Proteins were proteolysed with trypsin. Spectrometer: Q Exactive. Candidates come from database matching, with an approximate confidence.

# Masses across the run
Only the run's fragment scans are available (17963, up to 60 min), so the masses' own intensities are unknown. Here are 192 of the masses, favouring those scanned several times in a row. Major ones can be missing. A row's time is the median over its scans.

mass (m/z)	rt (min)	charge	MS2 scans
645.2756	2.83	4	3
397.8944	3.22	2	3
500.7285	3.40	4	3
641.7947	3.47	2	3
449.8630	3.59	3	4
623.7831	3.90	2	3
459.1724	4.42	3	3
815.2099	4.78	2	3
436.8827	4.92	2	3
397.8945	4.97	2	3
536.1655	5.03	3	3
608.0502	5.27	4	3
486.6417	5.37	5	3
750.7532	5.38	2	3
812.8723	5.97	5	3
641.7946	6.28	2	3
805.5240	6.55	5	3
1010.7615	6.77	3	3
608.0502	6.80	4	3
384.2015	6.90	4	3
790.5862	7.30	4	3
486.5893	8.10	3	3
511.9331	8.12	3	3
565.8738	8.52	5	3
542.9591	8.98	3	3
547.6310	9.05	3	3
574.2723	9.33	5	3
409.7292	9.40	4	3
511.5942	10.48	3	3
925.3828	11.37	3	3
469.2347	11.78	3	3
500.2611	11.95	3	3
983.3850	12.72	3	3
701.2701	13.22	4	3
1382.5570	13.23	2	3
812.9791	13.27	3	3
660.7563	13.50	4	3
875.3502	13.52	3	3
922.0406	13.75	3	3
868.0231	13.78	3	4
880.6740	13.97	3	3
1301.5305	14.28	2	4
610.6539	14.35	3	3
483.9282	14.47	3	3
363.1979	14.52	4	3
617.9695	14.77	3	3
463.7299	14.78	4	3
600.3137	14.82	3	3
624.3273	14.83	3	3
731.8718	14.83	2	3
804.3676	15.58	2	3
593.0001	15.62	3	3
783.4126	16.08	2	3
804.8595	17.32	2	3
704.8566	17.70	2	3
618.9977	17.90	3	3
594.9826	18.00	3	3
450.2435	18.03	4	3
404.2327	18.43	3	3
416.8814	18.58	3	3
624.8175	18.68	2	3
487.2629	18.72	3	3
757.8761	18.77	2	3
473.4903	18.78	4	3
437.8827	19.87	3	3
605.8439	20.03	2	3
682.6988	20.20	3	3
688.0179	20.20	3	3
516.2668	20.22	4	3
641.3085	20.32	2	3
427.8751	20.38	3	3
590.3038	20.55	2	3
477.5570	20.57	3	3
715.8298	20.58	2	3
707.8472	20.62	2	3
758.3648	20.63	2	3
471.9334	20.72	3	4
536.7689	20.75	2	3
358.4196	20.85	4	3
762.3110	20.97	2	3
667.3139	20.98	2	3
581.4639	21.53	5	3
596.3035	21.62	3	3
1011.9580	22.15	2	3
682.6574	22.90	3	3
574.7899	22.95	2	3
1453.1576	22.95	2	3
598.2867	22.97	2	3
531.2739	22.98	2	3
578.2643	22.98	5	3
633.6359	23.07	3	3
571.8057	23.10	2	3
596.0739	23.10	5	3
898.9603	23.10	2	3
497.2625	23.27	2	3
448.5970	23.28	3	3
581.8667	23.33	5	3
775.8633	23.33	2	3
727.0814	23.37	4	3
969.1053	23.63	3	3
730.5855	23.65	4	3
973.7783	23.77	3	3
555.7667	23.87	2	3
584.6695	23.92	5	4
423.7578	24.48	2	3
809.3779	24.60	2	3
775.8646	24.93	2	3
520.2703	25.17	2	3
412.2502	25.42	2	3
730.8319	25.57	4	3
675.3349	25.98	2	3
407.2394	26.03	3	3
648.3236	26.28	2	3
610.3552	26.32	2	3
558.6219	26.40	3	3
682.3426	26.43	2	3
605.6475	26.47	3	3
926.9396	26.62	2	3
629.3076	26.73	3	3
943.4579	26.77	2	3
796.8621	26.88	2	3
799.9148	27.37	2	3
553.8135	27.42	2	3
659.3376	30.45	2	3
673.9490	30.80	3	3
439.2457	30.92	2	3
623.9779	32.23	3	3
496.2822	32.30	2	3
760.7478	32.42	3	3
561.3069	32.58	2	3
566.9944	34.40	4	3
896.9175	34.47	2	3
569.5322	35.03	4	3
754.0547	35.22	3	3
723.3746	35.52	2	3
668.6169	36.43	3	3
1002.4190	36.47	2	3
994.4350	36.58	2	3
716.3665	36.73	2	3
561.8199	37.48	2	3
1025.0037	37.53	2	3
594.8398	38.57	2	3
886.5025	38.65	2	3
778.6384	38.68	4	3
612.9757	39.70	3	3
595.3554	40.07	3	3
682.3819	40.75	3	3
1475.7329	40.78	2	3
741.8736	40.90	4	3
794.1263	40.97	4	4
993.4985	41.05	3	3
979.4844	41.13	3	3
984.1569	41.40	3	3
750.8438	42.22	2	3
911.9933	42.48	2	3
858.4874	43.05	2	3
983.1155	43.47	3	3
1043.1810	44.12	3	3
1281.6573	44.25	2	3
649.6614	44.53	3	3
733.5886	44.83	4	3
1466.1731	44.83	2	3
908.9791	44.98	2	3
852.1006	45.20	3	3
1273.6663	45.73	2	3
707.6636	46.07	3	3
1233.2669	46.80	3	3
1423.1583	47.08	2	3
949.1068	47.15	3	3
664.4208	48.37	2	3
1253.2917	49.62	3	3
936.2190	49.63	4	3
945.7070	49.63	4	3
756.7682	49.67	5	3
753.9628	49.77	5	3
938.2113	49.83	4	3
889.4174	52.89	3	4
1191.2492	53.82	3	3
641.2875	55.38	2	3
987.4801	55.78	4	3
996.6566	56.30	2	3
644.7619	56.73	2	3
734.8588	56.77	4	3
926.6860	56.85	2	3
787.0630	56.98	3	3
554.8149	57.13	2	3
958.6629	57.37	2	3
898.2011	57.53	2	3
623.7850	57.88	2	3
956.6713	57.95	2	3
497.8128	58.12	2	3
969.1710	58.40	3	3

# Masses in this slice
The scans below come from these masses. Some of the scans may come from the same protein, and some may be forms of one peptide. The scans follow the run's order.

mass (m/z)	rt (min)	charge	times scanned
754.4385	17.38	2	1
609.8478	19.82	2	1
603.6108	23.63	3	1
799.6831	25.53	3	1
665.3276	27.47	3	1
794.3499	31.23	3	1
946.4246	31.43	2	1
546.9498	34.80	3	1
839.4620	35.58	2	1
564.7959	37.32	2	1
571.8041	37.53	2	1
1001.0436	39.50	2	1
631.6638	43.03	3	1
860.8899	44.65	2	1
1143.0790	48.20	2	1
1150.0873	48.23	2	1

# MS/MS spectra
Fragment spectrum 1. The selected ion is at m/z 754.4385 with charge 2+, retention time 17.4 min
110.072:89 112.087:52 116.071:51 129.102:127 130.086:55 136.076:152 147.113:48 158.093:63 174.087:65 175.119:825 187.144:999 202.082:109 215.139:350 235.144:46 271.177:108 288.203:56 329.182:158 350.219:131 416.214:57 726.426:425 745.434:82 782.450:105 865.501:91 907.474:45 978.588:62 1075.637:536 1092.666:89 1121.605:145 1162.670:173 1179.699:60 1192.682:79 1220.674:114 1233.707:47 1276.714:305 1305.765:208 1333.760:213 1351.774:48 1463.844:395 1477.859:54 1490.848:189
Suggested sequence: TINSPLRPNQVIR
Assignment confidence: confident, 99%
Marked peaks: 112.087 (R-NH3 immonium); 158.093 (y1-NH3+); 174.087 (NS-CO internal); 175.119 (y1+); 187.144 (a2+); 202.082 (NS internal); 215.139 (b2+); 271.177 (y2-NH3+); 288.203 (y2+); 329.182 (b3+); 416.214 (b4+); 726.426 (y6+); 745.434 (p-H2O++); 782.450 (b7+); 865.501 (y7-NH3+); 978.588 (y8-NH3+); 1075.637 (y9-NH3+); 1092.666 (y9+); 1121.605 (b10+); 1162.670 (y10-NH3+); 1179.699 (y10+); 1192.682 (a11+); 1220.674 (b11+); 1276.714 (y11-NH3+); 1305.765 (a12+); 1333.760 (b12+)

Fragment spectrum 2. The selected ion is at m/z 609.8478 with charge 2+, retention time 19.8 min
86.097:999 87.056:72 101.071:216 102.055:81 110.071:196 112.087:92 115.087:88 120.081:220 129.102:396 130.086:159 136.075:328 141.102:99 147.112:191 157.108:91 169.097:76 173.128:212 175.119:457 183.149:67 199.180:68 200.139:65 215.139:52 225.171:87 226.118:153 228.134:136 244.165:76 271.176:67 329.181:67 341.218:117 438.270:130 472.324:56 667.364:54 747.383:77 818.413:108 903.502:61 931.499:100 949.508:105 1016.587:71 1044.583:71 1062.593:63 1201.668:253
Suggested sequence: RLYQELQIR
Assignment confidence: fairly confident, 90%
Marked peaks: 86.097 (L/I immonium); 101.071 (Q immonium); 102.055 (E immonium); 112.087 (R-NH3 immonium); 136.075 (Y immonium); 157.108 (y1-H2O+); 175.119 (y1+); 271.176 (y2-NH3+); 903.502 (a7+); 931.499 (b7+); 949.508 (y7+); 1016.587 (a8+); 1044.583 (b8+); 1062.593 (y8+)

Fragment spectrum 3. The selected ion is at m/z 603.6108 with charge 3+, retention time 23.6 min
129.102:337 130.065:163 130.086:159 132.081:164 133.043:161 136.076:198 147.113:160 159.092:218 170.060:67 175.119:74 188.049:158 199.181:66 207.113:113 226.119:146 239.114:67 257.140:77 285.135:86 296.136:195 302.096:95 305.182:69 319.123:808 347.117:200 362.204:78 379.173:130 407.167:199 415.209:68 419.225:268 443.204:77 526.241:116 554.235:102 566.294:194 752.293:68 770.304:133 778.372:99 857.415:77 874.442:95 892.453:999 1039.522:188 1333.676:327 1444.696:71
Suggested sequence: C(cam)WQGTHFPQTFGGGTK
Assignment confidence: confident, 99%
Marked peaks: 129.102 (y1-H2O+); 130.086 (y1-NH3+); 133.043 (a1+); 147.113 (y1+); 159.092 (W immonium); 226.119 (PQ internal); 239.114 (TH internal); 257.140 (HF-CO internal); 285.135 (HF internal); 296.136 (GTH internal); 305.182 (y3+); 319.123 (a2+); 347.117 (b2+); 362.204 (y4+); 419.225 (y5+); 443.204 (GTHF internal); 566.294 (y6+); 752.293 (b6-H2O+); 770.304 (b6+); 778.372 (y8-NH3+); 874.442 (y9-H2O+); 892.453 (y9+); 1039.522 (y10+); 1444.696 (y14-H2O+)

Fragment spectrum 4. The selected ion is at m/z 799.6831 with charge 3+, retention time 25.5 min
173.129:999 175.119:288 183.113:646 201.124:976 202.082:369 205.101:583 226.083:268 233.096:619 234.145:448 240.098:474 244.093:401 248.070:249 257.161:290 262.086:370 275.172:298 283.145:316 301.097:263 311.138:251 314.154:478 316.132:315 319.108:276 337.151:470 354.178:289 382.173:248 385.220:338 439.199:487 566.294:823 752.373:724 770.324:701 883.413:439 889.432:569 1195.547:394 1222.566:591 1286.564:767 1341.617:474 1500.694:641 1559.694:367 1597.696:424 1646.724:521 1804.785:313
Suggested sequence: VTMTC(cam)SASSSVSYM(ox)HWYQQK
Assignment confidence: fairly confident, 90%
Marked peaks: 173.129 (a2+); 183.113 (b2-H2O+); 201.124 (b2+); 257.161 (y2-H2O+); 275.172 (y2+); 301.097 (C(cam)SA-H2O internal); 314.154 (b3-H2O+); 319.108 (C(cam)SA internal); 385.220 (y3-H2O+); 566.294 (y4+); 752.373 (y5+); 889.432 (y6+); 1222.566 (y9-CH4SO+); 1286.564 (y9+); 1559.694 (y12+); 1646.724 (y13+); 1804.785 (y15+)

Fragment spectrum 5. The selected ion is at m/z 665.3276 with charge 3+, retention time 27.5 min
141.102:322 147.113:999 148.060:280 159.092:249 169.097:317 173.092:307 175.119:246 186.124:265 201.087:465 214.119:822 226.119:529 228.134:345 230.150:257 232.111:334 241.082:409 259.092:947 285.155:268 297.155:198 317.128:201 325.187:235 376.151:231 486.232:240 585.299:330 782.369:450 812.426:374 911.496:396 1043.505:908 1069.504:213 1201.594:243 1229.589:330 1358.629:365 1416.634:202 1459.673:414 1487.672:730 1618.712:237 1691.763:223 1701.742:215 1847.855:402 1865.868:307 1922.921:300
Suggested sequence: APQVYVLPPPEEEMTKK + a potassium ion in place of a proton (+37.956 Da) (site open)
Assignment confidence: fairly confident, 90%
Marked peaks: 141.102 (a2+); 147.113 (y1+); 169.097 (b2+); 297.155 (b3+); 325.187 (PQV internal); 1201.594 (a11+); 1229.589 (b11+); 1358.629 (b12+); 1459.673 (a13+); 1487.672 (b13+); 1618.712 (b14+); 1701.742 (b15-H2O+); 1847.855 (b16+); 1922.921 (y16+)

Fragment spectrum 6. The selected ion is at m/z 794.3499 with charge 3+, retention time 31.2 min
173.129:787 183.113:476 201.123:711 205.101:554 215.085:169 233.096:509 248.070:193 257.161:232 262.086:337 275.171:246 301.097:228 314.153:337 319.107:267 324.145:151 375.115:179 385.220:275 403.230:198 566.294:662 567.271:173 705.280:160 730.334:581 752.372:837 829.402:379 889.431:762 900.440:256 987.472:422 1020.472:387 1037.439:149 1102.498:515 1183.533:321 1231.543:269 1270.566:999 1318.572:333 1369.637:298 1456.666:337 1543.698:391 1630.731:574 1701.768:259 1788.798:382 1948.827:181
Against scan 4, this peptide measures about 16.00 Da lighter. The peaks in common include that scan's b2+, y2+, y4+, y5+ and y6+. Shifted by that mass: that scan's y9+ to 1270.566, y12+ to 1543.698, y13+ to 1630.731, y15+ to 1788.798.
Suggested sequence: VTMTC(cam)SASSSVSYMHWYQQK
Assignment confidence: confident, 99%
Marked peaks: 173.129 (a2+); 183.113 (b2-H2O+); 201.123 (b2+); 205.101 (TM-CO internal); 215.085 (TM-H2O internal); 233.096 (TM internal); 248.070 (C(cam)S internal); 257.161 (y2-H2O+); 262.086 (TC(cam) internal); 275.171 (y2+); 301.097 (C(cam)SA-H2O internal); 314.153 (b3-H2O+); 319.107 (C(cam)SA internal); 324.145 (HW internal); 385.220 (y3-H2O+); 403.230 (y3+); 566.294 (y4+); 752.372 (y5+); 889.431 (y6+); 1020.472 (y7+); 1183.533 (y8+); 1270.566 (y9+); 1369.637 (y10+); 1456.666 (y11+); 1543.698 (y12+); 1630.731 (y13+); 1701.768 (y14+); 1788.798 (y15+); 1948.827 (y16+)

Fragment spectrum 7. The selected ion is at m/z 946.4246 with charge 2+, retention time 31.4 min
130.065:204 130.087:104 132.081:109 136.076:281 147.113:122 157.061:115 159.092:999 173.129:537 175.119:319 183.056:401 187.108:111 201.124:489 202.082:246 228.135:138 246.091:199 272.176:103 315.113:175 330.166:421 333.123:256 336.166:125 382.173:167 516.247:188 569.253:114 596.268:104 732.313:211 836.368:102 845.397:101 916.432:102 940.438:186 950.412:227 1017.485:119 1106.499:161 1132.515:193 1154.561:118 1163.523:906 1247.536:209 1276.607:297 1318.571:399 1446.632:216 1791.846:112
Suggested sequence: MNSLQADDTAIYYC(cam)AR
Assignment confidence: fairly confident, 90%
Marked peaks: 136.076 (Y immonium); 175.119 (y1+); 246.091 (b2+); 315.113 (b3-H2O+); 333.123 (b3+); 569.253 (y4+); 732.313 (y5+); 845.397 (y6+); 916.432 (y7+); 1017.485 (y8+); 1132.515 (y9+); 1247.536 (y10+); 1318.571 (y11+); 1446.632 (y12+)

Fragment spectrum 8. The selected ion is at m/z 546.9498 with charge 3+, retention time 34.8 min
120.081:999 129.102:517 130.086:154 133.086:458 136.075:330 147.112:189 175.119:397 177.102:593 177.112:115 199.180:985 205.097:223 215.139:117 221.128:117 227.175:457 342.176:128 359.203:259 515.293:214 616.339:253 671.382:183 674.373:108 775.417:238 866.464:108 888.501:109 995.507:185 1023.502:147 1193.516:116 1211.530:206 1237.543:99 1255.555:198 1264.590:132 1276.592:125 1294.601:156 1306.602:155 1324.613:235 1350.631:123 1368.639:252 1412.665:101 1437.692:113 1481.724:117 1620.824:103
Suggested sequence: LLISGATSLETGVPSR and a calcium ion in place of two protons (+37.947 Da), position not fixed by the fragments
Assignment confidence: tentative, 40%
Marked peaks: 175.119 (y1+); 199.180 (a2+); 221.128 (y4-NH3++); 227.175 (b2+); 342.176 (y3-NH3+); 359.203 (y3+); 515.293 (y5+); 616.339 (y6+); 995.507 (a10+); 1023.502 (b10+); 1412.665 (y14+)

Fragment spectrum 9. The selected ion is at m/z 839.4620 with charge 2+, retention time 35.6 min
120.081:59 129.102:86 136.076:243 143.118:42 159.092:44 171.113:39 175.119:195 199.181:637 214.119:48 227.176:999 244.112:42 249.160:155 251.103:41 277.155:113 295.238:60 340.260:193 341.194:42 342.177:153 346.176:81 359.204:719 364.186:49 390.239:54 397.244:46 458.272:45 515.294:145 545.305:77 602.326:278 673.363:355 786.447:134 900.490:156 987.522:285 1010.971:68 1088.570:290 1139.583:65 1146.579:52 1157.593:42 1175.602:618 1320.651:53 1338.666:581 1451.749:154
Suggested sequence: LLIYSTSNLASGVPSR
Assignment confidence: confident, 99%
Marked peaks: 136.076 (Y immonium); 175.119 (y1+); 199.181 (a2+); 227.176 (b2+); 249.160 (IY-CO internal); 251.103 (YS internal); 277.155 (IY internal); 340.260 (b3+); 341.194 (y3-H2O+); 342.177 (y3-NH3+); 346.176 (IYS-H2O internal); 359.204 (y3+); 364.186 (IYS internal); 390.239 (LIY internal); 458.272 (y4+); 515.294 (y5+); 602.326 (y6+); 673.363 (y7+); 786.447 (y8+); 900.490 (y9+); 987.522 (y10+); 1088.570 (y11+); 1157.593 (y12-H2O+); 1175.602 (y12+); 1320.651 (y13-H2O+); 1338.666 (y13+); 1451.749 (y14+)

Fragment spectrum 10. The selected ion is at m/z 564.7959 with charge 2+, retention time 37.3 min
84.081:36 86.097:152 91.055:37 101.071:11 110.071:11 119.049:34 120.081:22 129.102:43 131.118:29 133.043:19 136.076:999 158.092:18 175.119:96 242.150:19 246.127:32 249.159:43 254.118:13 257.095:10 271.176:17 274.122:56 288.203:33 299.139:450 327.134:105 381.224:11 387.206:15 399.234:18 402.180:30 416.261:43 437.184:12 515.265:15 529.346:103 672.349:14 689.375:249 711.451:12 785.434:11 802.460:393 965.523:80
Suggested sequence: YYLC(cam)LQLR
Assignment confidence: confident, 99%
Marked peaks: 86.097 (L/I immonium); 101.071 (Q immonium); 133.043 (C(cam) immonium); 136.076 (Y immonium); 158.092 (y1-NH3+); 175.119 (y1+); 242.150 (LQ internal); 246.127 (LC(cam)-CO internal); 271.176 (y2-NH3+); 274.122 (LC(cam) internal); 288.203 (y2+); 299.139 (a2+); 327.134 (b2+); 387.206 (LC(cam)L internal); 399.234 (y3-NH3+); 402.180 (C(cam)LQ internal); 416.261 (y3+); 437.184 (YLC(cam) internal); 515.265 (LC(cam)LQ internal); 529.346 (y4+); 672.349 (y5-NH3+); 689.375 (y5+); 785.434 (y6-NH3+); 802.460 (y6+); 965.523 (y7+)

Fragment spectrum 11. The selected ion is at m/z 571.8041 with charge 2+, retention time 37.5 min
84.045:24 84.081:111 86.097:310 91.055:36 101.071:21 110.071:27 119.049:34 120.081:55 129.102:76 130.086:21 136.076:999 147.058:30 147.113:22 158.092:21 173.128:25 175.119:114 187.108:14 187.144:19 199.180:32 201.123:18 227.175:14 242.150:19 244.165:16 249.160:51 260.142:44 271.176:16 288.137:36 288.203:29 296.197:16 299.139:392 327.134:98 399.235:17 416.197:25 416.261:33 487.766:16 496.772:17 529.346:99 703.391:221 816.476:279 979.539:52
Relative to scan 10, the neutral mass is about 14.02 Da heavier. Recurring here: scan 10's b2+, y1+, y2+, y3+ and y4+. Shifted by that mass: scan 10's y5+ to 703.391, y6+ to 816.476, y7+ to 979.539.
Suggested sequence: YYLC(pam)LQLR
Assignment confidence: fairly confident, 90%
Marked peaks: 84.045 (Q-NH3 immonium); 86.097 (L/I immonium); 101.071 (Q immonium); 136.076 (Y immonium); 158.092 (y1-NH3+); 175.119 (y1+); 242.150 (LQ internal); 260.142 (LC(pam)-CO internal); 271.176 (y2-NH3+); 288.137 (LC(pam) internal); 288.203 (y2+); 299.139 (a2+); 327.134 (b2+); 399.235 (y3-NH3+); 416.197 (C(pam)LQ internal); 416.261 (y3+); 529.346 (y4+); 703.391 (y5+); 816.476 (y6+); 979.539 (y7+)

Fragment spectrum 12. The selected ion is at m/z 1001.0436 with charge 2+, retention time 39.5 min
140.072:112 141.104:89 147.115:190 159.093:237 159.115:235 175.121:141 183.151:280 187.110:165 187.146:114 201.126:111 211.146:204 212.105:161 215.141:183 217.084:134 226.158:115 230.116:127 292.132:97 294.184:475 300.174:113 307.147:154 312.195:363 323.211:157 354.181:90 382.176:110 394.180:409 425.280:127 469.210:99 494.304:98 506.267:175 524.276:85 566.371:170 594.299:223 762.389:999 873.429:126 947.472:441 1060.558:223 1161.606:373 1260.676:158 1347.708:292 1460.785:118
Suggested sequence: QTPLTLSVTIGQPASISC(cam)K
Assignment confidence: fairly confident, 90%
Marked peaks: 147.115 (y1+); 159.115 (SV-CO internal); 183.151 (PL-CO internal); 187.110 (SV internal); 187.146 (LT-CO internal); 201.126 (LS internal); 211.146 (PL internal); 212.105 (b2-H2O+); 215.141 (LT internal); 230.116 (b2+); 294.184 (TPL-H2O internal); 307.147 (y2+); 312.195 (TPL internal); 354.181 (GQPA internal); 394.180 (y3+); 425.280 (PLTL internal); 524.276 (b5-NH3+); 594.299 (y5+); 762.389 (y7+); 873.429 (y8-NH3+); 947.472 (y9+); 1060.558 (y10+); 1161.606 (y11+); 1260.676 (y12+); 1347.708 (y13+); 1460.785 (y14+)

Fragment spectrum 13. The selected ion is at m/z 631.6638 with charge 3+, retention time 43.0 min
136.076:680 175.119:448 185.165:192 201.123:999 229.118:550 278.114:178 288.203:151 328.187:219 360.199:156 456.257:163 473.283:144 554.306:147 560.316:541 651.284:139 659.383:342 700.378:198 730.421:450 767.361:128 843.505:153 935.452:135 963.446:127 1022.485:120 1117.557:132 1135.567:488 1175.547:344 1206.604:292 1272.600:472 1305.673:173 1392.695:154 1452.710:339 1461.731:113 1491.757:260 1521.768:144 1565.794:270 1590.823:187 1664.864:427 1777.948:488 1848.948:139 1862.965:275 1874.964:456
Suggested sequence: unknown

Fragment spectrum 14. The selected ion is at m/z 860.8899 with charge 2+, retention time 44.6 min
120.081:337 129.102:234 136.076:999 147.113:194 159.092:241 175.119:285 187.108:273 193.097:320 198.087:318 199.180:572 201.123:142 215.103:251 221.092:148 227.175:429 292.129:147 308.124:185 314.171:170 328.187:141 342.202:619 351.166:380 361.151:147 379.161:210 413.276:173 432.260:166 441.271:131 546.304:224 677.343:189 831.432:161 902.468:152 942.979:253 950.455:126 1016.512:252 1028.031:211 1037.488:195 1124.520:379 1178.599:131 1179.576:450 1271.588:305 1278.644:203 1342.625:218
Suggested sequence: ASGYAFSSSWMNWVK
Assignment confidence: confident, 99%
Marked peaks: 120.081 (F immonium); 129.102 (y1-H2O+); 136.076 (Y immonium); 147.113 (y1+); 159.092 (W immonium); 198.087 (b3-H2O+); 292.129 (GYA internal); 308.124 (SGY internal); 351.166 (a4+); 361.151 (b4-H2O+); 379.161 (b4+); 432.260 (y3+); 546.304 (y4+); 677.343 (y5+); 950.455 (y7+); 1037.488 (y8+); 1124.520 (y9+); 1271.588 (y10+); 1342.625 (y11+)

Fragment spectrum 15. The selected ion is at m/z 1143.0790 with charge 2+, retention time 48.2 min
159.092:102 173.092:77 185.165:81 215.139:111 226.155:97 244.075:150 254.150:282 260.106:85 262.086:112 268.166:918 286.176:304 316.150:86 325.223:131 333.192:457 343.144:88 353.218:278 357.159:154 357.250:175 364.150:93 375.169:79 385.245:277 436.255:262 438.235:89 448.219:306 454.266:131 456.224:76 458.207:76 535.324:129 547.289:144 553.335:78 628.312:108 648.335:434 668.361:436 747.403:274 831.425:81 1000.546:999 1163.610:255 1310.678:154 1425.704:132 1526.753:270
Suggested sequence: ATLVC(cam)TITDFYPGVVTVDWK
Assignment confidence: confident, 99%
Marked peaks: 159.092 (W immonium); 173.092 (b2+); 215.139 (TL internal); 244.075 (C(cam)T-H2O internal); 254.150 (PGV internal); 260.106 (VC(cam) internal); 262.086 (C(cam)T internal); 268.166 (b3-H2O+); 286.176 (b3+); 316.150 (TVD internal); 333.192 (y2+); 353.218 (PGVV internal); 357.159 (C(cam)TI-H2O internal); 357.250 (a4+); 364.150 (TDF internal); 375.169 (C(cam)TI internal); 385.245 (b4+); 448.219 (y3+); 454.266 (PGVVT internal); 547.289 (y4+); 553.335 (PGVVTV internal); 628.312 (b6-H2O+); 648.335 (y5+); 747.403 (y6+); 1000.546 (y9+); 1163.610 (y10+); 1310.678 (y11+); 1425.704 (y12+); 1526.753 (y13+)

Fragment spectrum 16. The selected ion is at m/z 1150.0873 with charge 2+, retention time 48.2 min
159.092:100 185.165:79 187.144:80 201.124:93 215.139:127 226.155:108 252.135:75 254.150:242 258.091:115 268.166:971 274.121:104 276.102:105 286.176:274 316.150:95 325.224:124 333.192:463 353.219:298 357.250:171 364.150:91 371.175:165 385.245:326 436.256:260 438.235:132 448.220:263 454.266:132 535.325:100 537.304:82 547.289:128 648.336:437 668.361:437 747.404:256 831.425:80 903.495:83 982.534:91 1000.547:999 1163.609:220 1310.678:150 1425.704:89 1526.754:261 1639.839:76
Against scan 15, the neutral mass is about 14.02 Da heavier. The peaks in common include that scan's y4+, y5+, y6+, y9+, y10+, y11+, y12+ and y13+.
Suggested sequence: ATLVC(pam)TITDFYPGVVTVDWK
Assignment confidence: leaning, 75%
Marked peaks: 159.092 (W immonium); 187.144 (TL-CO internal); 201.124 (VT internal); 215.139 (TL internal); 254.150 (PGV internal); 258.091 (C(pam)T-H2O internal); 268.166 (b3-H2O+); 274.121 (VC(pam) internal); 276.102 (C(pam)T internal); 286.176 (b3+); 316.150 (TVD internal); 333.192 (y2+); 353.219 (PGVV internal); 357.250 (a4+); 364.150 (TDF internal); 385.245 (b4+); 448.220 (y3+); 454.266 (PGVVT internal); 547.289 (y4+); 648.336 (y5+); 747.404 (y6+); 903.495 (y8+); 982.534 (y9-H2O+); 1000.547 (y9+); 1163.609 (y10+); 1310.678 (y11+); 1425.704 (y12+); 1526.754 (y13+); 1639.839 (y14+)

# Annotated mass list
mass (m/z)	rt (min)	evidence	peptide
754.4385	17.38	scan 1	TINSPLRPNQVIR
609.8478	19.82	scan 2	RLYQELQIR
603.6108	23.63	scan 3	C(cam)WQGTHFPQTFGGGTK
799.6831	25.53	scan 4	VTMTC(cam)SASSSVSYM(ox)HWYQQK
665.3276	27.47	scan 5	APQVYVLPPPEEEMTKK + a potassium ion in place of a proton (+37.956 Da) (site open)
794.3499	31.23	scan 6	VTMTC(cam)SASSSVSYMHWYQQK
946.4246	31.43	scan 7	MNSLQADDTAIYYC(cam)AR
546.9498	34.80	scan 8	LLISGATSLETGVPSR with a calcium ion in place of two protons (+37.947 Da); the site is not settled (only a guess)
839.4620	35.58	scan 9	LLIYSTSNLASGVPSR
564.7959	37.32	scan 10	YYLC(cam)LQLR
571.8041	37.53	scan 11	YYLC(pam)LQLR
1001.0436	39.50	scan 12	QTPLTLSVTIGQPASISC(cam)K
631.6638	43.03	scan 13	unassigned
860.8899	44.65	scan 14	ASGYAFSSSWMNWVK
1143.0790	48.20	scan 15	ATLVC(cam)TITDFYPGVVTVDWK
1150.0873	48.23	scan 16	ATLVC(pam)TITDFYPGVVTVDWK (uncertain)